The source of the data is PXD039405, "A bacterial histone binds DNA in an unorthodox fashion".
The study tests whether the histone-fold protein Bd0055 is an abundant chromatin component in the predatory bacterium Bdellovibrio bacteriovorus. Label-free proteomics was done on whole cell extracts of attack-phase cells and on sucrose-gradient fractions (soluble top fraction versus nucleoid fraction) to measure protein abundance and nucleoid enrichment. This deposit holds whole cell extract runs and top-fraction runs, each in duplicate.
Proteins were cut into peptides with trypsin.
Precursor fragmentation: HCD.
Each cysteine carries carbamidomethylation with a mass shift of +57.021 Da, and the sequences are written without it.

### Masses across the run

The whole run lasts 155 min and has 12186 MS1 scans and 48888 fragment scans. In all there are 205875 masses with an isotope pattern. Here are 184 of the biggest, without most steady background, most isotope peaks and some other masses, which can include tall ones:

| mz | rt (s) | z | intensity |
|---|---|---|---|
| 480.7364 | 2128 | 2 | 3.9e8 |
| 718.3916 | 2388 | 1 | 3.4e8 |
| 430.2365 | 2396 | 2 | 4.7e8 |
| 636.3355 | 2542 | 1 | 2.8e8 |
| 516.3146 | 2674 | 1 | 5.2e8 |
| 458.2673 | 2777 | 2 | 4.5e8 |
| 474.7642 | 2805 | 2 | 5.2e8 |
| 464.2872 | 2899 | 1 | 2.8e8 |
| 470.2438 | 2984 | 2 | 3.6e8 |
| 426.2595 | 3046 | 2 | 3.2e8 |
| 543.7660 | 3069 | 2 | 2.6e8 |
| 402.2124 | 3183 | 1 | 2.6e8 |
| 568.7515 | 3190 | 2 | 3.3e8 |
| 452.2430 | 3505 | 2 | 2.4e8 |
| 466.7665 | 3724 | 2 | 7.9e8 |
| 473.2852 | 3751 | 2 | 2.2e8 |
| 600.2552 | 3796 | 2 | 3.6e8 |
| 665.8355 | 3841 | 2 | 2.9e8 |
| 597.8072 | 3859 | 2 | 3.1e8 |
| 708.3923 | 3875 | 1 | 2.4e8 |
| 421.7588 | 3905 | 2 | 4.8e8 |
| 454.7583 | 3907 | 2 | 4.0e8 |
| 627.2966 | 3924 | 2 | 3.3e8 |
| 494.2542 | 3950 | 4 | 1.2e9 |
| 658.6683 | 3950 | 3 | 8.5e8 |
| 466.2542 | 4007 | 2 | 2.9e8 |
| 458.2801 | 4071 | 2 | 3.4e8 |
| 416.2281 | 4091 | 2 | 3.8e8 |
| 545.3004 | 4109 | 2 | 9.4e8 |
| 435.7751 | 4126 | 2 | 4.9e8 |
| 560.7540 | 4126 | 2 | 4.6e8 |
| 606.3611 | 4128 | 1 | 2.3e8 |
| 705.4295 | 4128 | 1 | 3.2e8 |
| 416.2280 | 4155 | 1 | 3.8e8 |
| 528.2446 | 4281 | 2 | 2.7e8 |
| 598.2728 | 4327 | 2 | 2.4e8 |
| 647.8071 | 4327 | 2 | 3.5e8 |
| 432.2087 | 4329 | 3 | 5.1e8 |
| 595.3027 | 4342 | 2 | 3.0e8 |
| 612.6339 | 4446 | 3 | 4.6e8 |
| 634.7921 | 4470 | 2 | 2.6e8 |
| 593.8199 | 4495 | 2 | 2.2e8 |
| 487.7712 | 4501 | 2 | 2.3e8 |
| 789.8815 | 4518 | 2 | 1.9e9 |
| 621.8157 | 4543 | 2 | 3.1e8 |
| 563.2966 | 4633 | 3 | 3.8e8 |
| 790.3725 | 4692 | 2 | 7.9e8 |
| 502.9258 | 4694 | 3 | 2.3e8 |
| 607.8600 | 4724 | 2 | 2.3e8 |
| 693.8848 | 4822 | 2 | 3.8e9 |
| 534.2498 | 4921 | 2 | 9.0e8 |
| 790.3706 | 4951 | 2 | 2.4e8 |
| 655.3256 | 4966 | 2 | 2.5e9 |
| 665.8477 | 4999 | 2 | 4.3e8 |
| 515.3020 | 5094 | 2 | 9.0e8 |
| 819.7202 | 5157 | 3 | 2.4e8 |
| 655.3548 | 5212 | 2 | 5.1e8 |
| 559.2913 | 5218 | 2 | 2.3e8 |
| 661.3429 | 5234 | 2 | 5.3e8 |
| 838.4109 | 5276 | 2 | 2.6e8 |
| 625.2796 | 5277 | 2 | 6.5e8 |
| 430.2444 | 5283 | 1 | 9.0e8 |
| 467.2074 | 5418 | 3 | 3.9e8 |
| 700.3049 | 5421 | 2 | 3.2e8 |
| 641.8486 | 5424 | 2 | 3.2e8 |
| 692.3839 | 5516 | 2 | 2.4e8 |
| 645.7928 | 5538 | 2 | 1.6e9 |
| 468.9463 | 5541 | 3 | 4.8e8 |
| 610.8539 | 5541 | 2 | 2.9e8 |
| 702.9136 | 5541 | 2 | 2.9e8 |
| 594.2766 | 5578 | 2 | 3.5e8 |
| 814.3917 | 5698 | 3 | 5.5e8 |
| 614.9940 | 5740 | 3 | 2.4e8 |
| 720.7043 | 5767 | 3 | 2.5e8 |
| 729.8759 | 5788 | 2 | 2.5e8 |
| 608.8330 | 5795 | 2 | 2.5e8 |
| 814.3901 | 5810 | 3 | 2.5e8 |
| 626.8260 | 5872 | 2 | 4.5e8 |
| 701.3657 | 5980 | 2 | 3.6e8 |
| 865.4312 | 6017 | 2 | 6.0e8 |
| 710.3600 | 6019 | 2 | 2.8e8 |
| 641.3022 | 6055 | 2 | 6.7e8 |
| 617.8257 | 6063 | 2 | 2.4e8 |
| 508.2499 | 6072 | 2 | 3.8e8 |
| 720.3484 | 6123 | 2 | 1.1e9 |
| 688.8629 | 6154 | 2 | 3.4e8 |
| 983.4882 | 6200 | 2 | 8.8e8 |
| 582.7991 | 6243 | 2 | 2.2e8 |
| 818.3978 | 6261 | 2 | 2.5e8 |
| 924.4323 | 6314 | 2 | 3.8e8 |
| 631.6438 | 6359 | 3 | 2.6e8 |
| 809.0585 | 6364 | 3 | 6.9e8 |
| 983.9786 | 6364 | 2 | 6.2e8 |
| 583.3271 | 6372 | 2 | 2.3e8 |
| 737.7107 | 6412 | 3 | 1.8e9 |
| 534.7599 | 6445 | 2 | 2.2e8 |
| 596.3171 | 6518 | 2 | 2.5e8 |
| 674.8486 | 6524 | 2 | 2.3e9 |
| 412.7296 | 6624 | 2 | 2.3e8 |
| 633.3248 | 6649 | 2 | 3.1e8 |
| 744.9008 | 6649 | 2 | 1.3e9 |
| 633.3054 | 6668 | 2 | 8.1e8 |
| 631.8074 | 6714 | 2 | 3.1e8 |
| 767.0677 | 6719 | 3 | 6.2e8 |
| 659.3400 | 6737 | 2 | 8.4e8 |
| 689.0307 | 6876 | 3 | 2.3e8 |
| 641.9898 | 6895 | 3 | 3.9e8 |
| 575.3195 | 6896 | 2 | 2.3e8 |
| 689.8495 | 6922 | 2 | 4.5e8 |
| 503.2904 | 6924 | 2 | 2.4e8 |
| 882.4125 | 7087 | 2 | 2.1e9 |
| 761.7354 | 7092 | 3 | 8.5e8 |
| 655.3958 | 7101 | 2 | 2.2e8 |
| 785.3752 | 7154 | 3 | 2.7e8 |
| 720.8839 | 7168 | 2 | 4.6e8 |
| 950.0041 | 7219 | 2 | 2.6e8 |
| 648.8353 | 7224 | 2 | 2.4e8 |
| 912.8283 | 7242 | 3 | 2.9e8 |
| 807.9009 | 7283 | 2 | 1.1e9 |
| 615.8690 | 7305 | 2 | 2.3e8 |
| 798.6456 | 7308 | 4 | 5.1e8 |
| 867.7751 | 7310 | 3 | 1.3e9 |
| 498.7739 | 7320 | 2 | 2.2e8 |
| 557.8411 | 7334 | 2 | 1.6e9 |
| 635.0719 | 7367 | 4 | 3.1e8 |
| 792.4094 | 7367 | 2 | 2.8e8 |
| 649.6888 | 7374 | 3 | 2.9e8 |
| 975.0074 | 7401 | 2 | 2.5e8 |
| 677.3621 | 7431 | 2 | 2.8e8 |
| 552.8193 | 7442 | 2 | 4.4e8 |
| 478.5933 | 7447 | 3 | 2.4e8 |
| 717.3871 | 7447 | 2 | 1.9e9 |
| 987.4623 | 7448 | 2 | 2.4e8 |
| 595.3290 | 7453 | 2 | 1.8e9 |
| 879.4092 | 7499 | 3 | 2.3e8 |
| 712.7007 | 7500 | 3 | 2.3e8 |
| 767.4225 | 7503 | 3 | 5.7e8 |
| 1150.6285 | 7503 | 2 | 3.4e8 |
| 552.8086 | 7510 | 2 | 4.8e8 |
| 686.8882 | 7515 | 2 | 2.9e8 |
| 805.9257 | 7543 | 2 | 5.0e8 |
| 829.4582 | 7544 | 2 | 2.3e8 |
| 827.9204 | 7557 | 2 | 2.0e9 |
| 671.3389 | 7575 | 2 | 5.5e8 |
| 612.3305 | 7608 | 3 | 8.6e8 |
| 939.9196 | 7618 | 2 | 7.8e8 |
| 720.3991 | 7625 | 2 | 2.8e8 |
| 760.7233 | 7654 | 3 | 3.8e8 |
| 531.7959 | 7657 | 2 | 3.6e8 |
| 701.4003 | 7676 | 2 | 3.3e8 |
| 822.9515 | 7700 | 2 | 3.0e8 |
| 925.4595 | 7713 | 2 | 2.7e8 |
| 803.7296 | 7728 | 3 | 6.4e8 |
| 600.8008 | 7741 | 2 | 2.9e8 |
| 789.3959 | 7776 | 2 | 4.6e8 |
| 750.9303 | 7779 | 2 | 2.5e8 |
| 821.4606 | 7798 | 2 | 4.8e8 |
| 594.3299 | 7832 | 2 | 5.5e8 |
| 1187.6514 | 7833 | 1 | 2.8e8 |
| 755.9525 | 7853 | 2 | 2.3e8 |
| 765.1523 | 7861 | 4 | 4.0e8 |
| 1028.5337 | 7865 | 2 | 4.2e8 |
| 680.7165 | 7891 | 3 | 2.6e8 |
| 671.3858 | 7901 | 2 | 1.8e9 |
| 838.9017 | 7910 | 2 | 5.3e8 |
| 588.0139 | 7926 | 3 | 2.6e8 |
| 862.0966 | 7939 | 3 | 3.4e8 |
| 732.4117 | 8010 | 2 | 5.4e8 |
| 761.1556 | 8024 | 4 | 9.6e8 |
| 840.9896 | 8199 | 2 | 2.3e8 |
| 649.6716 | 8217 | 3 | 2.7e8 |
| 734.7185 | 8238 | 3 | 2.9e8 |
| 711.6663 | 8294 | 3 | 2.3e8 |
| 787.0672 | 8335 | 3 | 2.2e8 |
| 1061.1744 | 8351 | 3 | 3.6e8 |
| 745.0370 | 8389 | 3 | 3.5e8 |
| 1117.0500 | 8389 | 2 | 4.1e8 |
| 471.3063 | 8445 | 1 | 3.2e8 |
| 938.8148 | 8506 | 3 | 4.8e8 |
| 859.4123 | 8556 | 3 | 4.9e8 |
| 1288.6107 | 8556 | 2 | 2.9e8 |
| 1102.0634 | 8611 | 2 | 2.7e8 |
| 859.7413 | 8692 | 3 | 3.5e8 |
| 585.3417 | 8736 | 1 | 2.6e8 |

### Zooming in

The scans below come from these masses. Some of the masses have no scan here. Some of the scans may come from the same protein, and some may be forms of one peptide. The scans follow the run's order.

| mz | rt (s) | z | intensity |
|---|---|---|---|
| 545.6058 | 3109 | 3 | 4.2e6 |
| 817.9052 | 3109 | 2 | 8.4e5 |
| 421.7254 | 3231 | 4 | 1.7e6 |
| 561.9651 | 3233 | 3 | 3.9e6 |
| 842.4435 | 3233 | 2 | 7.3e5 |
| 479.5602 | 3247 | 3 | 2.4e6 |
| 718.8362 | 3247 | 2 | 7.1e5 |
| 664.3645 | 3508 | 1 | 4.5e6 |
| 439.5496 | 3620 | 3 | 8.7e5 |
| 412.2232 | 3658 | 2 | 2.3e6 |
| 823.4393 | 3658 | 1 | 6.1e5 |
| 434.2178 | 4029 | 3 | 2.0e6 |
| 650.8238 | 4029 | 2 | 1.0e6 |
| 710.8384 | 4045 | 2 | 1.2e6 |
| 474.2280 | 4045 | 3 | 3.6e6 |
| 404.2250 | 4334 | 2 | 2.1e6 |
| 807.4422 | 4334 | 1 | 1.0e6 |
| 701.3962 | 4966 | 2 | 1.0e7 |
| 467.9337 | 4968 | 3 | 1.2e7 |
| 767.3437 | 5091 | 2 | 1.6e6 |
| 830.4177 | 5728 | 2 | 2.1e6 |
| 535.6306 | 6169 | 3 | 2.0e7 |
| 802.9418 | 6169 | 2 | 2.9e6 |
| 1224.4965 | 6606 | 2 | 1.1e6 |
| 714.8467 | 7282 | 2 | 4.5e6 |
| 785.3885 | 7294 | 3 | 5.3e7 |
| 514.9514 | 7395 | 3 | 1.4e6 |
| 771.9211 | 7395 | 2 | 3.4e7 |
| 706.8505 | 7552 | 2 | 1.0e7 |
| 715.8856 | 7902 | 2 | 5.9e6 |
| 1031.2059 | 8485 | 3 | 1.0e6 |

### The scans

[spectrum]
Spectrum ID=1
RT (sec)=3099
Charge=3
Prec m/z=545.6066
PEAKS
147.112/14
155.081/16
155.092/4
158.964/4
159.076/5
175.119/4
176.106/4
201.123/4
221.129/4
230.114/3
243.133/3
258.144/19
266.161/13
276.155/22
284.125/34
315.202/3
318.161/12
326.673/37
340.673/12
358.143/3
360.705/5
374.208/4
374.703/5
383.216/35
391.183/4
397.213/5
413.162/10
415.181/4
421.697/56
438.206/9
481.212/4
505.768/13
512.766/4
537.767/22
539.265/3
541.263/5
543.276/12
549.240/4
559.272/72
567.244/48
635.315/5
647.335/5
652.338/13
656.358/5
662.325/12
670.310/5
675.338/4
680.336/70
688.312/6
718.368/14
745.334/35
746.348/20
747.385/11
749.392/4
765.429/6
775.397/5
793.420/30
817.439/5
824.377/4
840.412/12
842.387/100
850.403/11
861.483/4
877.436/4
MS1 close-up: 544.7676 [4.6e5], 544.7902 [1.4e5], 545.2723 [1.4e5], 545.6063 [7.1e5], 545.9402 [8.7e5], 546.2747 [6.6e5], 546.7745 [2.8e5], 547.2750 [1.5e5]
Ion assignments: 147.11 [y1+ +K] | 276.16 [y2+ +E] | 391.18 [y3+ +D] | 559.27 [y5+ +PA] | 688.31 [y6+ +E] | 745.33 [y7+ +G] | 842.39 [y8+ +P] | 421.70 [y8++] | 266.16 [b2+ +HK] | 438.21 [b4+ +GD] | 567.24 [b5+ +E] | 284.13 [b5++] | 680.34 [b6+ +L] | 340.67 [b6++] | 793.42 [b7+ +I] | 397.21 [b7++] | 258.14 [y2-H2O+] | 541.26 [y5-H2O+] | 670.31 [y6-H2O+] | 824.38 [y8-H2O+] | 549.24 [b5-H2O+] | 662.33 [b6-H2O+] | 652.34 [a6+] | 155.08 [int. PG] | 243.13 [int. EL] | 415.18 [int. GDEL]
Potential peptides:
1. HKGDELIPGEPADEK | 99%
From: 3-methyl-2-oxobutanoate dehydrogenase (2-methylpropanoyl-transferring) (Bd0974, Q6MP89)

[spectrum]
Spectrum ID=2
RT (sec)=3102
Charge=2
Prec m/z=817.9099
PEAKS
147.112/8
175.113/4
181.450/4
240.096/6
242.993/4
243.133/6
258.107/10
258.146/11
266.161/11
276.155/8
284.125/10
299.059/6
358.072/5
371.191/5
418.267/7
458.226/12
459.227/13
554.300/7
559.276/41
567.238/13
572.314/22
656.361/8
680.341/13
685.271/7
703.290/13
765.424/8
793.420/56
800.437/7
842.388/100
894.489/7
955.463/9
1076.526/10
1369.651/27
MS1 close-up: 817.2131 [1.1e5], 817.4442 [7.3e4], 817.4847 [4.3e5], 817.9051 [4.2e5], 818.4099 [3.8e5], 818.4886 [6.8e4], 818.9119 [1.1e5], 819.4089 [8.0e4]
The same neutral mass as scan 1, in a different charge state and at about the same time. The peaks in common include scan 1's b2+, b6+, b7+, y1+, y2+, y5+ and y8+.
Ion assignments: 147.11 [y1+ +K] | 276.16 [y2+ +E] | 559.28 [y5+ +PAD] | 842.39 [y8+ +PGE] | 955.46 [y9+ +I] | 1369.65 [y13+] | 266.16 [b2+ +HK] | 680.34 [b6+] | 793.42 [b7+ +I] | 1076.53 [b10+ +PGE] | 258.15 [y2-H2O+] | 765.42 [a7+] | 243.13 [int. EL] | 284.13 [int. PGE] | 567.24 [int. PGEPAD]
Potential peptides:
1. HKGDELIPGEPADEK | 90%
From: 3-methyl-2-oxobutanoate dehydrogenase (2-methylpropanoyl-transferring) (Bd0974, Q6MP89)

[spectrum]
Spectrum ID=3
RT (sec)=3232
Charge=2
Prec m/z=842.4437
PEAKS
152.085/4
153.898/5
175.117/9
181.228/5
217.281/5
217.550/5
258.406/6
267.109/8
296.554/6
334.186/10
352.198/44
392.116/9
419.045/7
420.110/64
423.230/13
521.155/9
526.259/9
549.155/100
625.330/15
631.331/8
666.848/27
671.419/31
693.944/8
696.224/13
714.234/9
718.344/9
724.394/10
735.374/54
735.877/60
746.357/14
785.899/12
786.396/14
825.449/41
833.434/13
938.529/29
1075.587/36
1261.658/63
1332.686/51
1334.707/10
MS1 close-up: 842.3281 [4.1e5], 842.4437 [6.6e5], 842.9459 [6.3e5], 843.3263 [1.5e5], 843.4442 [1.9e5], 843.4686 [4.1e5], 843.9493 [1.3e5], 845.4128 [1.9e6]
Ion assignments: 175.12 [y1+ +R] | 526.26 [y4+ +TYS] | 625.33 [y5+ +V] | 724.39 [y6+ +V] | 825.45 [y7+ +T] | 938.53 [y8+ +I] | 1075.59 [y9+ +H] | 1261.66 [y11+ +GE] | 631.33 [y11++] | 1332.69 [y12+ +A] | 666.85 [y12++] | 735.37 [y13++ +H] | 785.90 [y14++ +T] | 352.20 [b3+ +ITH] | 423.23 [b4+ +A] | 746.36 [b7+ +GEH] | 334.19 [b3-H2O+] | 833.43 [parent-H2O++] | 267.11 [int. EH] | 735.88 [y13++ isotope] | 786.40 [y14++ isotope]
Potential peptides:
1. ITHAGEHITVVTYSR | 99%
From: 3-methyl-2-oxobutanoate dehydrogenase (2-methylpropanoyl-transferring) (Bd0974, Q6MP89)

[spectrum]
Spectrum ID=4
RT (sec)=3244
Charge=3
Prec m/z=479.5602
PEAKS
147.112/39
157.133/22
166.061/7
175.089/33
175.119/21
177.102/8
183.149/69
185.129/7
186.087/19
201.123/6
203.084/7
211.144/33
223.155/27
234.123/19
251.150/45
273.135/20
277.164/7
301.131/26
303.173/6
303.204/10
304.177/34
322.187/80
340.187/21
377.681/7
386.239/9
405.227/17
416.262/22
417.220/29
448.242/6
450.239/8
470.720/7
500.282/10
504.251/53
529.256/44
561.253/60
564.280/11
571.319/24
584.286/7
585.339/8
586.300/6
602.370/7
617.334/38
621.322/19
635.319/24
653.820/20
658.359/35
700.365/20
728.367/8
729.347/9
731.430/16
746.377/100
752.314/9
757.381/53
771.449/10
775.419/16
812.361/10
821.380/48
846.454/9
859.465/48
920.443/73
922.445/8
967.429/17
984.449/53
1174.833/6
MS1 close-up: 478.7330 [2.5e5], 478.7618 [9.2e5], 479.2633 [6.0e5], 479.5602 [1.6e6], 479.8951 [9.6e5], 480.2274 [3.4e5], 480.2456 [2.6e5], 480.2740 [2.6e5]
Ion assignments: 147.11 [y1+ +K] | 303.20 [y3+ +GV] | 450.24 [y4+ +M(ox)] | 564.28 [y5+ +N] | 635.32 [y6+ +A] | 821.38 [y8+ +GE] | 984.45 [y9+ +Y] | 561.25 [y10++ +H] | 203.08 [b2+ +MA] | 386.24 [y4-CH4SO+] | 500.28 [y5-CH4SO+] | 571.32 [y6-CH4SO+] | 700.37 [y7-CH4SO+] | 757.38 [y8-CH4SO+] | 920.44 [y9-CH4SO+] | 967.43 [y9-NH3+] | 529.26 [y10-CH4SO++] | 175.09 [a2+]
Potential peptides:
1. MALHYGEANM(ox)GVK | 99%
From: 3-methyl-2-oxobutanoate dehydrogenase (2-methylpropanoyl-transferring) (Bd0974, Q6MP89)

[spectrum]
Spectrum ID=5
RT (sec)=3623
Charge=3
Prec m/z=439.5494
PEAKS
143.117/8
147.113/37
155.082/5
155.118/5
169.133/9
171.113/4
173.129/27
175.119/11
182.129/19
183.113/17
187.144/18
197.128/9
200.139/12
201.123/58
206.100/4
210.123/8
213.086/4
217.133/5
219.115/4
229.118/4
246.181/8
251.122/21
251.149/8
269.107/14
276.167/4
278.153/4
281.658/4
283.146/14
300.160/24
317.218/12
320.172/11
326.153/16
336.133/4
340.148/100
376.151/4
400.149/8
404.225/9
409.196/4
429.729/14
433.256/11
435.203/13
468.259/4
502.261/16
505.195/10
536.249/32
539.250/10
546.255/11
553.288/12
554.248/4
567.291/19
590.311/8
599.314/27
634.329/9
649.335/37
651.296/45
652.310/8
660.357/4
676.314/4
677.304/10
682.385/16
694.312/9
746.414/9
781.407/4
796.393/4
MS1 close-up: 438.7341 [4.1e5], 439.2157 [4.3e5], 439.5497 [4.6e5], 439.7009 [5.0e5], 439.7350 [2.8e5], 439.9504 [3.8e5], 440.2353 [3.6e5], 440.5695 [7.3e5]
Ion assignments: 147.11 [y1+ +K] | 246.18 [y2+ +V] | 317.22 [y3+ +A] | 660.36 [y6+ +DEV] | 183.11 [b2-CH4SO+] | 320.17 [b3-CH4SO+] | 433.26 [b4-CH4SO+] | 219.12 [a2+]
Potential peptides:
1. M(ox)VHLCDEVAVK | 90%
From: 3-methyl-2-oxobutanoate dehydrogenase (2-methylpropanoyl-transferring) (Bd0974, Q6MP89)

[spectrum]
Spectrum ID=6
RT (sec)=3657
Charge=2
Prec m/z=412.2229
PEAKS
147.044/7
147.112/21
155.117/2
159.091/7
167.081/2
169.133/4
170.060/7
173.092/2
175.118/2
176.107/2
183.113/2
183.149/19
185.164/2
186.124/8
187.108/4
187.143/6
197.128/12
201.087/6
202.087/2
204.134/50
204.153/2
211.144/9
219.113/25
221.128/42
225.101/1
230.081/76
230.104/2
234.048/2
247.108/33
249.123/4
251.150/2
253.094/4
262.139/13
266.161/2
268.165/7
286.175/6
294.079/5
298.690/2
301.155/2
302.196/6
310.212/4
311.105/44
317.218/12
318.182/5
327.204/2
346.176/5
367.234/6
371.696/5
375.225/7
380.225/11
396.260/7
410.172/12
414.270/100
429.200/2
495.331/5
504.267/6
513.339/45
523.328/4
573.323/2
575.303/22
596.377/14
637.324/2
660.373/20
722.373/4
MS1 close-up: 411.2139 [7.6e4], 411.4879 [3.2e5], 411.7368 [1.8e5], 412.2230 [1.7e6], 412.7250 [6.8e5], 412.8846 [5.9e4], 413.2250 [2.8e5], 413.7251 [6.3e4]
Ion assignments: 147.11 [y1+ +K] | 204.13 [y2+ +G] | 317.22 [y3+ +I] | 414.27 [y4+ +P] | 513.34 [y5+ +V] | 660.37 [y6+ +M(ox)] | 311.11 [b2+ +YM(ox)] | 410.17 [b3+ +V] | 186.12 [y2-H2O+] | 187.11 [y2-NH3+] | 396.26 [y4-H2O+] | 596.38 [y6-CH4SO+] | 247.11 [b2-CH4SO+] | 346.18 [b3-CH4SO+] | 380.23 [parent-CH4SO++] | 169.13 [int. VP-CO] | 183.15 [int. PI-CO] | 197.13 [int. VP] | 211.14 [int. PI] | 268.17 [int. PIG] | 310.21 [int. VPI] | 367.23 [int. VPIG]
Potential peptides:
1. YM(ox)VPIGK | 99%
From: 3-methyl-2-oxobutanoate dehydrogenase (2-methylpropanoyl-transferring) (Bd0974, Q6MP89)

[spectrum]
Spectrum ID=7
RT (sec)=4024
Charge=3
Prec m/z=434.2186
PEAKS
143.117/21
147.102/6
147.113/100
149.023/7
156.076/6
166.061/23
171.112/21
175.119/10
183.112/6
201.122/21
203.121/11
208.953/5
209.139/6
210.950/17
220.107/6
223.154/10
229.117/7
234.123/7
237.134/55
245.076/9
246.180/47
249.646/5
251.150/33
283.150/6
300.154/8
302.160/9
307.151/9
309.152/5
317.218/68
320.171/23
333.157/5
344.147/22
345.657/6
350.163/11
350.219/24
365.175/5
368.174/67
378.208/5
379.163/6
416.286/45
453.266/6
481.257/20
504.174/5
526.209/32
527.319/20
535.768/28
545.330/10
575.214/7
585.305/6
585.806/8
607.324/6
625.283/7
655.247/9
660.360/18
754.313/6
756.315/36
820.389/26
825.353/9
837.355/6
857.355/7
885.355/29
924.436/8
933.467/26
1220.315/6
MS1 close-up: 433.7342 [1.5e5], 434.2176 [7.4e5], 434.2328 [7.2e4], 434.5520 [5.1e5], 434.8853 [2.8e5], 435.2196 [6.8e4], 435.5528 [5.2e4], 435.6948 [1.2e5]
Compared with scan 5, this peptide measures about 15.99 Da lighter. Recurring here: that scan's y1+, y2+, y3+ and y6+.
Ion assignments: 147.11 [y1+ +K] | 246.18 [y2+ +V] | 317.22 [y3+ +A] | 416.29 [y4+ +V] | 545.33 [y5+ +E] | 660.36 [y6+ +D] | 820.39 [y7+ +C] | 933.47 [y8+ +L] | 535.77 [y9++ +H] | 585.31 [y10++ +V] | 368.17 [b3+ +MVH] | 481.26 [b4+ +L] | 756.32 [b6+ +CD] | 885.36 [b7+ +E] | 527.32 [y5-H2O+] | 350.16 [b3-H2O+] | 203.12 [a2+] | 453.27 [a4+] | 143.12 [int. VA-CO] | 171.11 [int. VA] | 201.12 [int. EV-CO] | 209.14 [int. VH-CO] | 223.15 [int. HL-CO] | 229.12 [int. EV] | 237.13 [int. VH] | 245.08 [int. DE] | 251.15 [int. HL] | 300.15 [int. EVA] | 344.15 [int. DEV] | 350.22 [int. VHL] | 504.17 [int. CDEV] | 526.21 [int. HLCD] | 585.81 [y10++ isotope]
Potential peptides:
1. MVHLCDEVAVK | 99%
From: 3-methyl-2-oxobutanoate dehydrogenase (2-methylpropanoyl-transferring) (Bd0974, Q6MP89)

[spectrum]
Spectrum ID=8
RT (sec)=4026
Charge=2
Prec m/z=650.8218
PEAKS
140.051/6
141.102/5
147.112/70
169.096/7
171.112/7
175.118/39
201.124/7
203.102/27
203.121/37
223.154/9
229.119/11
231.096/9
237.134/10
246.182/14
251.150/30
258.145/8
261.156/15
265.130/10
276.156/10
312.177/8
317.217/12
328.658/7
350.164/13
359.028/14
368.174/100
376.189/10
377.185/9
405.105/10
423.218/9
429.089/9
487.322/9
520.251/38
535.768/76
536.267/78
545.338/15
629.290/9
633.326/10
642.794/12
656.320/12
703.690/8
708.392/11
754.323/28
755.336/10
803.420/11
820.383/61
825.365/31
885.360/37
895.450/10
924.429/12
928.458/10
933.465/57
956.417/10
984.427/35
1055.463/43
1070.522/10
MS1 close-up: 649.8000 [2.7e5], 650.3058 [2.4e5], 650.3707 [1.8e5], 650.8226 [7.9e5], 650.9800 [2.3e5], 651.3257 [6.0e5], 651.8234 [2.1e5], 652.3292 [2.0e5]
Same neutral mass as scan 7, at another charge and at about the same time. Shared peaks include scan 7's b7+, y1+, y2+, y3+, y5+, y7+, y8+ and y9++.
Ion assignments: 147.11 [y1+ +K] | 246.18 [y2+ +V] | 317.22 [y3+ +A] | 545.34 [y5+ +EV] | 820.38 [y7+ +CD] | 933.47 [y8+ +L] | 1070.52 [y9+ +H] | 535.77 [y9++] | 368.17 [b3+ +MVH] | 885.36 [b7+] | 984.43 [b8+ +V] | 1055.46 [b9+ +A] | 350.16 [b3-H2O+] | 203.12 [a2+] | 171.11 [int. VA] | 201.12 [int. EV-CO] | 223.15 [int. HL-CO] | 229.12 [int. EV] | 237.13 [int. VH] | 251.15 [int. HL] | 405.11 [int. CDE] | 536.27 [y9++ isotope]
Potential peptides:
1. MVHLCDEVAVK | 99%
From: 3-methyl-2-oxobutanoate dehydrogenase (2-methylpropanoyl-transferring) (Bd0974, Q6MP89)

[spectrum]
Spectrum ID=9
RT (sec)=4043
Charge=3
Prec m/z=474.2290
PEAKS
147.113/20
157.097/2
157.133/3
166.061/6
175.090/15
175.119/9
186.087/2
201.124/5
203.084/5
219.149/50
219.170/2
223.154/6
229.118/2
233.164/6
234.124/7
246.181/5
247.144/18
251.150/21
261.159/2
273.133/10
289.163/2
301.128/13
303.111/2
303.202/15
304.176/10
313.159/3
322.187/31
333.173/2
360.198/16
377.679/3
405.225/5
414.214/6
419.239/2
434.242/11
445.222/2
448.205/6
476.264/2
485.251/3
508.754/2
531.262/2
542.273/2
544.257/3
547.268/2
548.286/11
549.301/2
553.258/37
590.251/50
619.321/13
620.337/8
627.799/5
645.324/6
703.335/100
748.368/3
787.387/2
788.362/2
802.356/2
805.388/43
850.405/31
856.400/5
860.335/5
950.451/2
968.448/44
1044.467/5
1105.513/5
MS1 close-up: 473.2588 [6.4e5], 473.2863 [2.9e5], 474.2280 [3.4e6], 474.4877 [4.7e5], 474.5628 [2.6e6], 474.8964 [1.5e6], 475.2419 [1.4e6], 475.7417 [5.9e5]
Against scan 4, the neutral mass is about 15.99 Da lighter. Recurring here: that scan's b2+, y1+ and y3+. Shifted by that mass: that scan's y4+ to 434.24, y5+ to 548.29, y6+ to 619.32, y8+ to 805.39, y9+ to 968.45.
Ion assignments: 147.11 [y1+ +K] | 246.18 [y2+ +V] | 303.20 [y3+ +G] | 434.24 [y4+ +M] | 548.29 [y5+ +N] | 619.32 [y6+ +A] | 748.37 [y7+ +E] | 805.39 [y8+ +G] | 968.45 [y9+ +Y] | 1105.51 [y10+ +H] | 553.26 [y10++] | 645.32 [y12++ +AL] | 203.08 [b2+ +MA] | 802.36 [b7+] | 531.26 [y5-NH3+] | 787.39 [y8-H2O+] | 788.36 [y8-NH3+] | 950.45 [y9-H2O+] | 544.26 [y10-H2O++] | 175.09 [a2+] | 303.11 [int. NMG] | 322.19 [int. ALH] | 414.21 [int. LHY] | 485.25 [int. ALHY]
Potential peptides:
1. MALHYGEANMGVK | 99%
From: 3-methyl-2-oxobutanoate dehydrogenase (2-methylpropanoyl-transferring) (Bd0974, Q6MP89)

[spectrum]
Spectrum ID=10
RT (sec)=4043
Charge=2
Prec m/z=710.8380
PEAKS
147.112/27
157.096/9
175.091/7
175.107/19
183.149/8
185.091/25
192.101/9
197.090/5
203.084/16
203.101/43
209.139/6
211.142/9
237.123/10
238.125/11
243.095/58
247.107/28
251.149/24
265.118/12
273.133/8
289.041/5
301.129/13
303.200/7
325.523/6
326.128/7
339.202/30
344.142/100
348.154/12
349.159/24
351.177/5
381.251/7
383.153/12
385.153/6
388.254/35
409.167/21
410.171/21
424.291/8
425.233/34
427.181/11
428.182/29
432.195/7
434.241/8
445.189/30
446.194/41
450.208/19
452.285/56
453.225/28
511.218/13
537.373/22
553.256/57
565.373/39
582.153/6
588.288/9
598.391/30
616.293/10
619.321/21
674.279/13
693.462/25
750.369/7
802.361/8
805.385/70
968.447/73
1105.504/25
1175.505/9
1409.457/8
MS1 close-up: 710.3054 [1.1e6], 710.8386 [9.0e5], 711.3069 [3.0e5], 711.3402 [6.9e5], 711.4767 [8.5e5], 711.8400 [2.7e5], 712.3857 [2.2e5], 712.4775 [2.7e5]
The same neutral mass as scan 9, in a different charge state and at about the same time. Shared peaks include that scan's y1+, y3+, y4+, y6+, y8+, y9+, y10+ and y10++.
Ion assignments: 147.11 [y1+ +K] | 303.20 [y3+ +GV] | 434.24 [y4+ +M] | 619.32 [y6+ +AN] | 805.39 [y8+ +GE] | 968.45 [y9+ +Y] | 1105.50 [y10+ +H] | 553.26 [y10++] | 203.08 [b2+ +MA] | 453.23 [b4+ +LH] | 616.29 [b5+ +Y] | 802.36 [b7+ +GE] | 1175.51 [b11+] | 175.09 [a2+] | 425.23 [a4+]
Potential peptides:
1. MALHYGEANMGVK | 99%
From: 3-methyl-2-oxobutanoate dehydrogenase (2-methylpropanoyl-transferring) (Bd0974, Q6MP89)

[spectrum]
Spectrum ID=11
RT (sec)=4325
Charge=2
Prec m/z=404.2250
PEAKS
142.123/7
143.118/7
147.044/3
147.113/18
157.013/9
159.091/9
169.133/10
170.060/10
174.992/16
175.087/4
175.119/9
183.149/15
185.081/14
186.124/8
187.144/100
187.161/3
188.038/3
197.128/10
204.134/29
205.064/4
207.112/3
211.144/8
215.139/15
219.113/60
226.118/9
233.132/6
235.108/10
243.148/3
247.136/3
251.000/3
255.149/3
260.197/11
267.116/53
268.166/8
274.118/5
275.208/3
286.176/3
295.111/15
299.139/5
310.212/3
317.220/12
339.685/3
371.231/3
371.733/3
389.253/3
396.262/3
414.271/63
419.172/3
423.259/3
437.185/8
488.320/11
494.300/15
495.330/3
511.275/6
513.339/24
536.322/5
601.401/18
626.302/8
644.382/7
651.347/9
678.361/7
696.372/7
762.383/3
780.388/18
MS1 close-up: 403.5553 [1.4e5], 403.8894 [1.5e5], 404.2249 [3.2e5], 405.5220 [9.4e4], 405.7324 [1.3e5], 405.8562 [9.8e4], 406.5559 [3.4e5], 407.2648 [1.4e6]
Relative to scan 6, the neutral mass is about 16.00 Da lighter. Recurring here: that scan's y1+, y2+, y3+, y4+ and y5+. Shifted by that mass: that scan's b2+ to 295.11, y6+ to 644.38.
Ion assignments: 147.11 [y1+ +K] | 204.13 [y2+ +G] | 317.22 [y3+ +I] | 414.27 [y4+ +P] | 513.34 [y5+ +V] | 644.38 [y6+ +M] | 295.11 [b2+ +YM] | 186.12 [y2-H2O+] | 396.26 [y4-H2O+] | 267.12 [a2+] | 268.17 [int. PIG] | 310.21 [int. VPI]
Potential peptides:
1. YMVPIGK | 99%
From: 3-methyl-2-oxobutanoate dehydrogenase (2-methylpropanoyl-transferring) (Bd0974, Q6MP89)
Probably co-isolated: TITLEDFNKK [z=3] - 215.14 [b2+] | 275.21 [y2+] | 389.25 [y3+] | 536.32 [y4+] | 651.35 [y5+] | 780.39 [y6+]

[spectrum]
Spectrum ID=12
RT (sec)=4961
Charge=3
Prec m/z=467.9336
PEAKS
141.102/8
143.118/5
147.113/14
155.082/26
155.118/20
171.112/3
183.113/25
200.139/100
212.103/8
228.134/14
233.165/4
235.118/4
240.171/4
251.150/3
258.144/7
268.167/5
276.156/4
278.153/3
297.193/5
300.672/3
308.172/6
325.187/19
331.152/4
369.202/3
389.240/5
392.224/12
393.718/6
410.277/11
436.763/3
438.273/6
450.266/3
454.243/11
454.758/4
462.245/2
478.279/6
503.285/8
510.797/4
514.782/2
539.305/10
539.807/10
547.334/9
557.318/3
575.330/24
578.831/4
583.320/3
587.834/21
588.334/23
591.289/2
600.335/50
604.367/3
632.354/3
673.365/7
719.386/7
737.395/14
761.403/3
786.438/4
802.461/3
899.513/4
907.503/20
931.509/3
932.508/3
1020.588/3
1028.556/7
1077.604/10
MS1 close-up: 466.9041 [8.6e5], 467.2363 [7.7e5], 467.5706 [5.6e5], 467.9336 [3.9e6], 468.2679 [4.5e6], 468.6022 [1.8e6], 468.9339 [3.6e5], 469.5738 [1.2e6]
Ion assignments: 147.11 [y1+ +K] | 276.16 [y2+ +E] | 389.24 [y3+ +L] | 503.29 [y4+ +N] | 600.34 [y5+ +P] | 300.67 [y5++] | 737.40 [y6+ +H] | 369.20 [y6++] | 907.50 [y8+ +GL] | 1020.59 [y9+ +I] | 510.80 [y9++] | 1077.60 [y10+ +G] | 539.31 [y10++] | 587.83 [y11++ +P] | 392.22 [y11+++] | 228.13 [b2+ +NL] | 325.19 [b3+ +P] | 802.46 [b8+] | 899.51 [b9+ +P] | 258.14 [y2-H2O+] | 719.39 [y6-H2O+] | 578.83 [y11-H2O++] | 200.14 [a2+] | 297.19 [a3+] | 143.12 [int. GI-CO] | 155.08 [int. PG] | 171.11 [int. GI] | 212.10 [int. PN] | 235.12 [int. HP] | 251.15 [int. LH] | 268.17 [int. LPG] | 308.17 [int. GLH] | 438.27 [int. PGIGL] | 462.25 [int. LHPN] | 575.33 [int. PGIGLH] | 539.81 [y10++ isotope] | 588.33 [y11++ isotope]
Potential peptides:
1. NLPGIGLHPNLEK | 99%
From: 3-methyl-2-oxobutanoate dehydrogenase (2-methylpropanoyl-transferring) (Bd0974, Q6MP89)

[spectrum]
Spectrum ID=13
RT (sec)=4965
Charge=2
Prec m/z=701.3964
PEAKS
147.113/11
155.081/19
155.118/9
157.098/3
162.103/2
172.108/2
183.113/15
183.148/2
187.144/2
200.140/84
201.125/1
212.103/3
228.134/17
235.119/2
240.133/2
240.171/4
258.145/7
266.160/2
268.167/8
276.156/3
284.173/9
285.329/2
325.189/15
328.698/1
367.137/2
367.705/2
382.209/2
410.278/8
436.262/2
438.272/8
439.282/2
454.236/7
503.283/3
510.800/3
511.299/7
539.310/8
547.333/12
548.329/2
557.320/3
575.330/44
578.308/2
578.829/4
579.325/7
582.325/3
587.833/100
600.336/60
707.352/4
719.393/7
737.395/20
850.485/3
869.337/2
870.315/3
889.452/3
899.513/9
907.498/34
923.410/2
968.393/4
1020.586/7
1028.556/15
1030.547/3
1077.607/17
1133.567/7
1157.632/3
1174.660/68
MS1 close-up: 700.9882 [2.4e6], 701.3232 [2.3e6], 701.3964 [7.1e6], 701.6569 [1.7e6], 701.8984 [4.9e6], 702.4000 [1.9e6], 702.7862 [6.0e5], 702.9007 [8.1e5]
Same neutral mass as scan 12, at another charge and at about the same time. Recurring here: scan 12's y5+, y6+, y8+, y9+, y9++, y10+, y10++ and y11++.
Ion assignments: 147.11 [y1+ +K] | 276.16 [y2+ +E] | 503.28 [y4+ +NL] | 600.34 [y5+ +P] | 737.40 [y6+ +H] | 850.49 [y7+ +L] | 907.50 [y8+ +G] | 1020.59 [y9+ +I] | 510.80 [y9++] | 1077.61 [y10+ +G] | 539.31 [y10++] | 1174.66 [y11+ +P] | 587.83 [y11++] | 228.13 [b2+ +NL] | 325.19 [b3+ +P] | 382.21 [b4+ +G] | 899.51 [b9+] | 258.15 [y2-H2O+] | 582.33 [y5-H2O+] | 719.39 [y6-H2O+] | 1157.63 [y11-NH3+] | 578.83 [y11-H2O++] | 579.33 [y11-NH3++] | 200.14 [a2+] | 155.08 [int. PG] | 212.10 [int. PN] | 235.12 [int. HP] | 268.17 [int. LPG] | 438.27 [int. PGIGL] | 575.33 [int. PGIGLH]
Potential peptides:
1. NLPGIGLHPNLEK | 99%
From: 3-methyl-2-oxobutanoate dehydrogenase (2-methylpropanoyl-transferring) (Bd0974, Q6MP89)

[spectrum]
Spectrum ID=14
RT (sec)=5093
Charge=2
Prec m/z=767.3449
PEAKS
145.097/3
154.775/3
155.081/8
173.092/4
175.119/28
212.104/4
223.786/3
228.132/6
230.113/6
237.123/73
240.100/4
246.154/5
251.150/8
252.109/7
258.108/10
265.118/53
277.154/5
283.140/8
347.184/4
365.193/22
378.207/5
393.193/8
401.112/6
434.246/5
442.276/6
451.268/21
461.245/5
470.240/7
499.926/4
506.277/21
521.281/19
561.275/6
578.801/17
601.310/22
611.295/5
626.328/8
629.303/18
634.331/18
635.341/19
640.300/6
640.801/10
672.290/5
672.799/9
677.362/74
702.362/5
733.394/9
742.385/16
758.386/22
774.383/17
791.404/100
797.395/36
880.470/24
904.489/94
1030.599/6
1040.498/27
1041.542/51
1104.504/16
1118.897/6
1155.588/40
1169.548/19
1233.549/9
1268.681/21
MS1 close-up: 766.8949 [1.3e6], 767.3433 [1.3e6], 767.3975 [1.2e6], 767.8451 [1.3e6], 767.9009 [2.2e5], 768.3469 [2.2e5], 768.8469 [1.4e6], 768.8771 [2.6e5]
Ion assignments: 175.12 [y1+ +R] | 246.15 [y2+ +A] | 393.19 [y3+ +M(ox)] | 506.28 [y4+ +L] | 634.33 [y5+ +Q] | 797.40 [y6+ +Y] | 1104.50 [y8+ +CF] | 1233.55 [y9+ +E] | 173.09 [b2+ +AT] | 442.28 [y4-CH4SO+] | 880.47 [y7-CH4SO+] | 1040.50 [y8-CH4SO+] | 1169.55 [y9-CH4SO+] | 672.29 [y10-H2O++] | 672.80 [y10-NH3++] | 155.08 [b2-H2O+] | 283.14 [b3-H2O+] | 145.10 [a2+]
Potential peptides:
1. ATQECFYQLM(ox)AR | 99%
From: 3-methyl-2-oxobutanoate dehydrogenase (2-methylpropanoyl-transferring) (Bd0974, Q6MP89)

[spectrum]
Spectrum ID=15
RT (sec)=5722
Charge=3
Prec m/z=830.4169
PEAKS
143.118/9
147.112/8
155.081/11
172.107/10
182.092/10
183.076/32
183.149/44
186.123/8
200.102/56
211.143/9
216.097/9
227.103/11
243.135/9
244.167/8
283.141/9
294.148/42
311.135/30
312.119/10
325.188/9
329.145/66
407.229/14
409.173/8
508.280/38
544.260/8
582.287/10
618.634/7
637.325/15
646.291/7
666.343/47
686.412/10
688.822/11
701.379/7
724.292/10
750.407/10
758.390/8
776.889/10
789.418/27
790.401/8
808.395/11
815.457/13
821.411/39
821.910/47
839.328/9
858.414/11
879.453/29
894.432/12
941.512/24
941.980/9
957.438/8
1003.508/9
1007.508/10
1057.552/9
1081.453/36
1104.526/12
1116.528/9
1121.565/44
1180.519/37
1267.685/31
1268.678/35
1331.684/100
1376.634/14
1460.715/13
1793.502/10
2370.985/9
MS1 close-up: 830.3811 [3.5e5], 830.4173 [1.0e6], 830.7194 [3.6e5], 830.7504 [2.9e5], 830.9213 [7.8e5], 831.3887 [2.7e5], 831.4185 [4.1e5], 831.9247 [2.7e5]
Ion assignments: none made
Potential peptides: not identified

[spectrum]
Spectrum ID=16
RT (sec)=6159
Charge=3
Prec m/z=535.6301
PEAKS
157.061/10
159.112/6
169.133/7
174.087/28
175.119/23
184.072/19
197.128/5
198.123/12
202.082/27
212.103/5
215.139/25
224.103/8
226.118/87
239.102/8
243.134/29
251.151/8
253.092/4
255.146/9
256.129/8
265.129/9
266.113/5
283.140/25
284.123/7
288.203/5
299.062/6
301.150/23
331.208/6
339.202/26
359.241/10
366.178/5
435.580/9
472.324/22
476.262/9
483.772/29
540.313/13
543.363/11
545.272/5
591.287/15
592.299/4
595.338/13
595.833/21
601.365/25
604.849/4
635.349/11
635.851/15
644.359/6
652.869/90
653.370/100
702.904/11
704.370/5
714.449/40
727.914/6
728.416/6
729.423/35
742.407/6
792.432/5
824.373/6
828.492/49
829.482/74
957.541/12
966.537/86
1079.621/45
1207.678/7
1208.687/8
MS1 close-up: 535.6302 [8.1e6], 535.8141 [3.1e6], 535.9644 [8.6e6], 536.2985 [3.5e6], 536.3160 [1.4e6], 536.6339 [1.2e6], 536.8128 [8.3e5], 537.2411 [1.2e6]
Ion assignments: 175.12 [y1+ +R] | 288.20 [y2+ +I] | 359.24 [y3+ +A] | 472.32 [y4+ +L] | 601.37 [y5+ +E] | 714.45 [y6+ +I] | 829.48 [y7+ +D] | 966.54 [y8+ +H] | 483.77 [y8++] | 1079.62 [y9+ +I] | 540.31 [y9++] | 1207.68 [y10+ +Q] | 652.87 [y11++ +P] | 435.58 [y11+++] | 202.08 [b2+ +NS] | 301.15 [b3+ +V] | 595.34 [y10-H2O++] | 595.83 [y10-NH3++] | 644.36 [y11-NH3++] | 184.07 [b2-H2O+] | 283.14 [b3-H2O+] | 284.12 [b3-NH3+] | 174.09 [a2+] | 169.13 [int. VP-CO] | 197.13 [int. VP] | 198.12 [int. PQ-CO] | 226.12 [int. PQ] | 251.15 [int. IH] | 253.09 [int. HD] | 339.20 [int. PQI] | 366.18 [int. IHD] | 476.26 [int. PQIH] | 591.29 [int. PQIHD] | 704.37 [int. PQIHDI] | 653.37 [y11++ isotope] | 1208.69 [y10+ isotope]
Potential peptides:
1. NSVPQIHDIELAIR | 70%
2. NSVPQLHDIEIAIR | 25%
The I/L forms fit the peaks equally well.
From: 3-methyl-2-oxobutanoate dehydrogenase (2-methylpropanoyl-transferring) (Bd0974, Q6MP89)
Probably co-isolated: IEVGELVGVR [z=2] - 243.13 [b2+] | 331.21 [y3+] | 543.36 [y5+] | 729.42 [y7+] | 828.49 [y8+] | 957.54 [y9+]

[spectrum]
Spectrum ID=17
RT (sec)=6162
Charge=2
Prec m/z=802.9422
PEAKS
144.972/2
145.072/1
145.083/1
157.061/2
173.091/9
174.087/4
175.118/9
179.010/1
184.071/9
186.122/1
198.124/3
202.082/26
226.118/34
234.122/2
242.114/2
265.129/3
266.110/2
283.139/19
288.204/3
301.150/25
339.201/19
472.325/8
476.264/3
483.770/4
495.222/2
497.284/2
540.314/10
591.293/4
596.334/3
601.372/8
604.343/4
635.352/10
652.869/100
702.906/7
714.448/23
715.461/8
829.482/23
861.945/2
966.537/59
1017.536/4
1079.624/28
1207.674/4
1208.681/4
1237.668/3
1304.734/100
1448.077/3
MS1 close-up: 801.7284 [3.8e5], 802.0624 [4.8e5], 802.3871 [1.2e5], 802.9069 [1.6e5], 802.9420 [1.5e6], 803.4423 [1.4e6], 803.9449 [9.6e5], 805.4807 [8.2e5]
Ion assignments: 175.12 [y1+ +R] | 288.20 [y2+ +I] | 472.33 [y4+ +LA] | 601.37 [y5+ +E] | 714.45 [y6+ +I] | 829.48 [y7+ +D] | 966.54 [y8+ +H] | 483.77 [y8++] | 1079.62 [y9+ +I] | 540.31 [y9++] | 1207.67 [y10+ +Q] | 604.34 [y10++] | 1304.73 [y11+ +P] | 652.87 [y11++] | 202.08 [b2+ +NS] | 301.15 [b3+ +V] | 184.07 [b2-H2O+] | 283.14 [b3-H2O+] | 174.09 [a2+] | 198.12 [int. PQ-CO] | 226.12 [int. PQ] | 339.20 [int. PQI] | 476.26 [int. PQIH] | 495.22 [int. HDIE] | 591.29 [int. PQIHD] | 1208.68 [y10+ isotope]
Potential peptides:
1. NSVPQIHDIELAIR | 70%
2. NSVPQLHDIEIAIR | 25%
The I/L forms fit the peaks equally well.
From: 3-methyl-2-oxobutanoate dehydrogenase (2-methylpropanoyl-transferring) (Bd0974, Q6MP89)

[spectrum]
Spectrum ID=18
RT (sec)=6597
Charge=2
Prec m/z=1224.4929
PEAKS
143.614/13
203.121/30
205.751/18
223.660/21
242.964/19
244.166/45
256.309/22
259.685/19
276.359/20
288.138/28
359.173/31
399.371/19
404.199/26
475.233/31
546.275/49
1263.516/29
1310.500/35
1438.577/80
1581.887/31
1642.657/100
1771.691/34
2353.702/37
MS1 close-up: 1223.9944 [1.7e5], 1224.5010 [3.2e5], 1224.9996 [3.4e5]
Ion assignments: none made
Potential peptides: no peptide assigned

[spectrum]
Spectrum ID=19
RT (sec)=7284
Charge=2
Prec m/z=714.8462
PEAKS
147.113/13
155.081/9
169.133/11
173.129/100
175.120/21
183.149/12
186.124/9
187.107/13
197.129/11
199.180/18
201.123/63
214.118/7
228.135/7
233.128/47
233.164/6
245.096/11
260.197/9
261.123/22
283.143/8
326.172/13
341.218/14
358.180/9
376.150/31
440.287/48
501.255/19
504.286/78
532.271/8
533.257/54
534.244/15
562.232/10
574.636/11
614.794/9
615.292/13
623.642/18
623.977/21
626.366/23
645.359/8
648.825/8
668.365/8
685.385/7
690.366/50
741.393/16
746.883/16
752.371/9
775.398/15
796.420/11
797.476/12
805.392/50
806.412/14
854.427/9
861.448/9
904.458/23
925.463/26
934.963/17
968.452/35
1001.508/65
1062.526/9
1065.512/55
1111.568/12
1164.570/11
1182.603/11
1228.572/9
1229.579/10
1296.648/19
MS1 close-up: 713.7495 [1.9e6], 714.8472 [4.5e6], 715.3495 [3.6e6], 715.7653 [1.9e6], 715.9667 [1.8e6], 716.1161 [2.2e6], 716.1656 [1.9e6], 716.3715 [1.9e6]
Ion assignments: 147.11 [y1+ +K] | 260.20 [y2+ +I] | 504.29 [y4+ +PM(ox)] | 690.37 [y5+ +W] | 805.39 [y6+ +D] | 968.45 [y7+ +Y] | 1065.51 [y8+ +P] | 533.26 [y8++] | 1228.57 [y9+ +Y] | 614.79 [y9++] | 201.12 [b2+ +SI] | 440.29 [y4-CH4SO+] | 626.37 [y5-CH4SO+] | 741.39 [y6-CH4SO+] | 904.46 [y7-CH4SO+] | 1001.51 [y8-CH4SO+] | 501.26 [y8-CH4SO++] | 1164.57 [y9-CH4SO+] | 173.13 [a2+] | 358.18 [int. PM(ox)I] | 376.15 [int. PYD] | 562.23 [int. PYDW] | 615.29 [y9++ isotope] | 1229.58 [y9+ isotope]
Potential peptides:
1. SIYPYDWPM(ox)IK | 99%
From: 3-methyl-2-oxobutanoate dehydrogenase (2-methylpropanoyl-transferring) (Bd0974, Q6MP89)

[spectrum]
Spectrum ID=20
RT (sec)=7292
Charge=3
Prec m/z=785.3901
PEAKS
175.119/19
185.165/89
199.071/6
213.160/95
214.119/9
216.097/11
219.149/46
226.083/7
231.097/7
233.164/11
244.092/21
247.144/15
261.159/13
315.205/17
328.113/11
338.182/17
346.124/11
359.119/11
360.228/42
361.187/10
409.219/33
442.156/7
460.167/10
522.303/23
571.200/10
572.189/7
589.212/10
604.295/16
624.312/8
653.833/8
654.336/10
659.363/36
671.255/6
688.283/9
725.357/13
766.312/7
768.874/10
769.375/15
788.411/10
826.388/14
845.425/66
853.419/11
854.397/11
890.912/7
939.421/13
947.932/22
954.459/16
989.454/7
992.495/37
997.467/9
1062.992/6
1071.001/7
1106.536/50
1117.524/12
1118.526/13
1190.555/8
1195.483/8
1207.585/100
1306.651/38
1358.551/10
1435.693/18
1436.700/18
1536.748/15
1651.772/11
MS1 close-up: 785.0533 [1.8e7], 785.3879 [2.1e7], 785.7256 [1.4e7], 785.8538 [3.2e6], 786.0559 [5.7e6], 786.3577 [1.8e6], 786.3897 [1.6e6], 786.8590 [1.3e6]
Ion assignments: 175.12 [y1+ +R] | 338.18 [y2+ +Y] | 409.22 [y3+ +A] | 522.30 [y4+ +L] | 659.36 [y5+ +H] | 788.41 [y6+ +E] | 845.43 [y7+ +G] | 992.50 [y8+ +F] | 1106.54 [y9+ +N] | 1207.59 [y10+ +T] | 604.30 [y10++] | 1306.65 [y11+ +V] | 653.83 [y11++] | 1435.69 [y12+ +E] | 1536.75 [y13+ +T] | 768.87 [y13++] | 1651.77 [y14+ +D] | 826.39 [y14++] | 890.91 [y15++ +E] | 947.93 [y16++ +N] | 997.47 [y17++ +V] | 1071.00 [y18++ +F] | 213.16 [b2+ +VL] | 360.23 [b3+ +F] | 1190.56 [y10-NH3+] | 939.42 [y16-NH3++] | 1118.53 [y19-H2O++] | 185.17 [a2+] | 214.12 [int. VN] | 216.10 [int. TN] | 219.15 [int. FV-CO] | 226.08 [int. NE-H2O] | 231.10 [int. TE] | 233.16 [int. LF-CO] | 244.09 [int. NE] | 247.14 [int. FV] | 261.16 [int. LF] | 328.11 [int. EDT-H2O] | 346.12 [int. EDT] | 359.12 [int. NED] | 361.19 [int. FVN] | 460.17 [int. NEDT] | 654.34 [y11++ isotope] | 769.38 [y13++ isotope] | 1436.70 [y12+ isotope]
Potential peptides:
1. VLFVNEDTEVTNFGEHLAYR via the M+1 peak | 99%
From: 3-methyl-2-oxobutanoate dehydrogenase (2-methylpropanoyl-transferring) (Bd0974, Q6MP89)

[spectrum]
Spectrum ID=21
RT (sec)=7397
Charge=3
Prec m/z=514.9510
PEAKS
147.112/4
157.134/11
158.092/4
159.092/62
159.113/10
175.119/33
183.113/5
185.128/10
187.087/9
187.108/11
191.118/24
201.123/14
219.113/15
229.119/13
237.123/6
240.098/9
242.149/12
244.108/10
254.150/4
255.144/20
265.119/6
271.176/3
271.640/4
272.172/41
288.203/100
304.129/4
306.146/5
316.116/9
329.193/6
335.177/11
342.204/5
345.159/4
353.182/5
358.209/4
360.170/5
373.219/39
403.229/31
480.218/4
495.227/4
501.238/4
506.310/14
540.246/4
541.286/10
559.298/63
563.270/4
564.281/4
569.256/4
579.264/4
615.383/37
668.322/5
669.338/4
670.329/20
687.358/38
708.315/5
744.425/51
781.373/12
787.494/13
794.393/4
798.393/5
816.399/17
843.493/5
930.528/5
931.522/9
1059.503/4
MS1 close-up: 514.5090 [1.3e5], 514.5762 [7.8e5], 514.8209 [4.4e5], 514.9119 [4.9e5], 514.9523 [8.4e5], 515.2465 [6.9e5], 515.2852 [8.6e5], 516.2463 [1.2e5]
Ion assignments: 175.12 [y1+ +R] | 288.20 [y2+ +L] | 403.23 [y3+ +D] | 615.38 [y5+ +VI] | 744.43 [y6+ +E] | 843.49 [y7+ +V] | 930.53 [y8+ +S] | 185.13 [b2+ +LA] | 158.09 [y1-NH3+] | 271.18 [y2-NH3+] | 157.13 [a2+] | 316.12 [int. EEG] | 342.20 [int. EVI]
Potential peptides:
1. LAEEGISVEVIDLR | 99%
From: 3-methyl-2-oxobutanoate dehydrogenase (2-methylpropanoyl-transferring) (Bd0974, Q6MP89)
Probably co-isolated: FAYTGWEQWTPR [z=3] - 219.11 [b2+] | 272.17 [y2+] | 373.22 [y3+] | 540.25 [b5+] | 559.30 [y4+] | 687.36 [y5+] | 816.40 [y6+] | 1059.50 [y8+]

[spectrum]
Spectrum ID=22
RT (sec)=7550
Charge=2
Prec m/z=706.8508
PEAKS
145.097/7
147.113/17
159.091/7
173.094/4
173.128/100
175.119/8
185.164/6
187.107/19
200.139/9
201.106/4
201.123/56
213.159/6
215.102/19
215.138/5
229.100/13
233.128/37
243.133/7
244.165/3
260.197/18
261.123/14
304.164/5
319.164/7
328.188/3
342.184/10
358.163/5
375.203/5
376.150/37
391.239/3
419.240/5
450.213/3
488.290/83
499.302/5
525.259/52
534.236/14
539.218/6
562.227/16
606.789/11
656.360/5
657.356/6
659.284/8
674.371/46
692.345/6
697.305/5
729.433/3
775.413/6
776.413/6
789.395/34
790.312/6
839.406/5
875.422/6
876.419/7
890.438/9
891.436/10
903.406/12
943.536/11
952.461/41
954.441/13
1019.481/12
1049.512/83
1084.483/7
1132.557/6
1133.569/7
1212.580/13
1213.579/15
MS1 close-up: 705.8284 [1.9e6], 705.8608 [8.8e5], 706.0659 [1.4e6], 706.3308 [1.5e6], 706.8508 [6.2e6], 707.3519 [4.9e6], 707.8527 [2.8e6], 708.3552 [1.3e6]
Relative to scan 19, this peptide measures about 15.99 Da lighter. The peaks in common include scan 19's b2+, y1+ and y2+. Shifted by that mass: scan 19's y4+ to 488.29, y5+ to 674.37, y6+ to 789.40, y7+ to 952.46, y8+ to 1049.51.
Ion assignments: 147.11 [y1+ +K] | 260.20 [y2+ +I] | 391.24 [y3+ +M] | 488.29 [y4+ +P] | 674.37 [y5+ +W] | 789.40 [y6+ +D] | 952.46 [y7+ +Y] | 1049.51 [y8+ +P] | 525.26 [y8++] | 1212.58 [y9+ +Y] | 606.79 [y9++] | 201.12 [b2+ +SI] | 173.13 [a2+] | 201.11 [int. PM-CO] | 229.10 [int. PM] | 233.13 [int. YP-CO] | 261.12 [int. YP] | 342.18 [int. PMI] | 376.15 [int. PYD] | 562.23 [int. PYDW] | 659.28 [int. PYDWP] | 159.09 [immonium W] | 1213.58 [y9+ isotope]
Potential peptides:
1. SIYPYDWPMIK | 99%
From: 3-methyl-2-oxobutanoate dehydrogenase (2-methylpropanoyl-transferring) (Bd0974, Q6MP89)

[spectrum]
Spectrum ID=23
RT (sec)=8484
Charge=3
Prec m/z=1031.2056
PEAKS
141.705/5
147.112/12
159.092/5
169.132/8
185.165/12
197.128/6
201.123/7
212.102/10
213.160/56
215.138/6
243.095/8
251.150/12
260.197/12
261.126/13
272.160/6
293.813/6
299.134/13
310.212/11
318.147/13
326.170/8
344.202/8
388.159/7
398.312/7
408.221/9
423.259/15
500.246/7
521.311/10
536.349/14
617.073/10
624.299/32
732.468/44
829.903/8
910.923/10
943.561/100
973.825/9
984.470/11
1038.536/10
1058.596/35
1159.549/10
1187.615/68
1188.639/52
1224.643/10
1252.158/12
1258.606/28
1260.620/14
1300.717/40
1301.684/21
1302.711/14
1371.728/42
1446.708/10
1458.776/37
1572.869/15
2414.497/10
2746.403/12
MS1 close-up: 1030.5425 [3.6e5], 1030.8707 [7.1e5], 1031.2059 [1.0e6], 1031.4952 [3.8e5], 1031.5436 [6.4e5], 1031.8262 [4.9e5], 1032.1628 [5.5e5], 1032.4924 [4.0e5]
Ion assignments: 147.11 [y1+ +K] | 260.20 [y2+ +L] | 423.26 [y3+ +Y] | 536.35 [y4+ +L] | 732.47 [y6+ +PV] | 943.56 [y8+ +PN] | 1058.60 [y9+ +D] | 1187.62 [y10+ +E] | 1300.72 [y11+ +I] | 1371.73 [y12+ +A] | 1458.78 [y13+ +S] | 1224.64 [y22++] | 2746.40 [y25+ +PSN] | 213.16 [b2+ +IV] | 344.20 [b3+ +M] | 1038.54 [b10+] | 1258.61 [b12+ +YG] | 185.17 [a2+] | 169.13 [int. PV-CO] | 197.13 [int. PV] | 201.12 [int. LS] | 212.10 [int. NP] | 261.13 [int. LM(ox)] | 272.16 [int. LSA] | 299.13 [int. PSN] | 310.21 [int. PVL] | 318.15 [int. GLM(ox)] | 326.17 [int. PLD] | 521.31 [int. PNPVL] | 624.30 [int. PSNPLD]
Potential peptides:
1. IVMPSNPLDAYGLM(ox)LSAIEDPNPVLYLK via the M+2 peak | 99%
From: 3-methyl-2-oxobutanoate dehydrogenase (2-methylpropanoyl-transferring) (Bd0974, Q6MP89)

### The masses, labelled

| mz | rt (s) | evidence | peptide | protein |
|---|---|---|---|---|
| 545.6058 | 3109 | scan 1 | HKGDELIPGEPADEK | 3-methyl-2-oxobutanoate dehydrogenase (2-methylpropanoyl-transferring) (Q6MP89) |
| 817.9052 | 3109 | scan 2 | HKGDELIPGEPADEK | 3-methyl-2-oxobutanoate dehydrogenase (2-methylpropanoyl-transferring) (Q6MP89) |
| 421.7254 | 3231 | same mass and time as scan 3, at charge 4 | ITHAGEHITVVTYSR | 3-methyl-2-oxobutanoate dehydrogenase (2-methylpropanoyl-transferring) (Q6MP89) |
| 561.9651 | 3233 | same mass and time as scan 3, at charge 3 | ITHAGEHITVVTYSR | 3-methyl-2-oxobutanoate dehydrogenase (2-methylpropanoyl-transferring) (Q6MP89) |
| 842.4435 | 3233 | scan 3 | ITHAGEHITVVTYSR | 3-methyl-2-oxobutanoate dehydrogenase (2-methylpropanoyl-transferring) (Q6MP89) |
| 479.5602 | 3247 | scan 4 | MALHYGEANM(ox)GVK | 3-methyl-2-oxobutanoate dehydrogenase (2-methylpropanoyl-transferring) (Q6MP89) |
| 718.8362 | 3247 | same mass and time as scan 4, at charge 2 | MALHYGEANM(ox)GVK | 3-methyl-2-oxobutanoate dehydrogenase (2-methylpropanoyl-transferring) (Q6MP89) |
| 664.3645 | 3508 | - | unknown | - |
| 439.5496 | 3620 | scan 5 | M(ox)VHLCDEVAVK | 3-methyl-2-oxobutanoate dehydrogenase (2-methylpropanoyl-transferring) (Q6MP89) |
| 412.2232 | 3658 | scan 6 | YM(ox)VPIGK | 3-methyl-2-oxobutanoate dehydrogenase (2-methylpropanoyl-transferring) (Q6MP89) |
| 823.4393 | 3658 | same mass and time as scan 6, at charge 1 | YM(ox)VPIGK | 3-methyl-2-oxobutanoate dehydrogenase (2-methylpropanoyl-transferring) (Q6MP89) |
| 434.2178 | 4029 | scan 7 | MVHLCDEVAVK | 3-methyl-2-oxobutanoate dehydrogenase (2-methylpropanoyl-transferring) (Q6MP89) |
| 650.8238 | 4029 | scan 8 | MVHLCDEVAVK | 3-methyl-2-oxobutanoate dehydrogenase (2-methylpropanoyl-transferring) (Q6MP89) |
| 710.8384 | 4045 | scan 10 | MALHYGEANMGVK | 3-methyl-2-oxobutanoate dehydrogenase (2-methylpropanoyl-transferring) (Q6MP89) |
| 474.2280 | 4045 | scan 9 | MALHYGEANMGVK | 3-methyl-2-oxobutanoate dehydrogenase (2-methylpropanoyl-transferring) (Q6MP89) |
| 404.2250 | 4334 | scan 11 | YMVPIGK | 3-methyl-2-oxobutanoate dehydrogenase (2-methylpropanoyl-transferring) (Q6MP89) |
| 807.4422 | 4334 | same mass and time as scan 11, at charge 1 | YMVPIGK | 3-methyl-2-oxobutanoate dehydrogenase (2-methylpropanoyl-transferring) (Q6MP89) |
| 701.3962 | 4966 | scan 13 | NLPGIGLHPNLEK | 3-methyl-2-oxobutanoate dehydrogenase (2-methylpropanoyl-transferring) (Q6MP89) |
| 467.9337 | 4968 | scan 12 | NLPGIGLHPNLEK | 3-methyl-2-oxobutanoate dehydrogenase (2-methylpropanoyl-transferring) (Q6MP89) |
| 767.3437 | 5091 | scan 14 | ATQECFYQLM(ox)AR | 3-methyl-2-oxobutanoate dehydrogenase (2-methylpropanoyl-transferring) (Q6MP89) |
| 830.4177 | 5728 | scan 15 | unknown | - |
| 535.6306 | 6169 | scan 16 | NSVPQIHDIELAIR (I or L uncertain) | 3-methyl-2-oxobutanoate dehydrogenase (2-methylpropanoyl-transferring) (Q6MP89) |
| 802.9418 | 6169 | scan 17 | NSVPQIHDIELAIR (I or L uncertain) | 3-methyl-2-oxobutanoate dehydrogenase (2-methylpropanoyl-transferring) (Q6MP89) |
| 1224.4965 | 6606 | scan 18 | unknown | - |
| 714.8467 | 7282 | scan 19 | SIYPYDWPM(ox)IK | 3-methyl-2-oxobutanoate dehydrogenase (2-methylpropanoyl-transferring) (Q6MP89) |
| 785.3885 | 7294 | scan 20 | VLFVNEDTEVTNFGEHLAYR via the M+1 peak | 3-methyl-2-oxobutanoate dehydrogenase (2-methylpropanoyl-transferring) (Q6MP89) |
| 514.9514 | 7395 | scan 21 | LAEEGISVEVIDLR | 3-methyl-2-oxobutanoate dehydrogenase (2-methylpropanoyl-transferring) (Q6MP89) |
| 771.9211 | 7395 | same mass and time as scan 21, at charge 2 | LAEEGISVEVIDLR | 3-methyl-2-oxobutanoate dehydrogenase (2-methylpropanoyl-transferring) (Q6MP89) |
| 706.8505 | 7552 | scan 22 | SIYPYDWPMIK | 3-methyl-2-oxobutanoate dehydrogenase (2-methylpropanoyl-transferring) (Q6MP89) |
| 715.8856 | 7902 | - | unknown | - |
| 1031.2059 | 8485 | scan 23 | IVMPSNPLDAYGLM(ox)LSAIEDPNPVLYLK via the M+2 peak | 3-methyl-2-oxobutanoate dehydrogenase (2-methylpropanoyl-transferring) (Q6MP89) |

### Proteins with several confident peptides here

- Scans 1, 2, 3, 4, 5, 6, 7, 8, 9, 10, 11, 12, 13, 14, 16, 17, 19, 20, 21, 22 and 23: 12 peptides of 3-methyl-2-oxobutanoate dehydrogenase (2-methylpropanoyl-transferring) (Bd0974, Q6MP89). These scans cover residues 10-22, 137-164, 171-185, 211-217, 220-270, 279-310 and 318-344 of its 351 residues.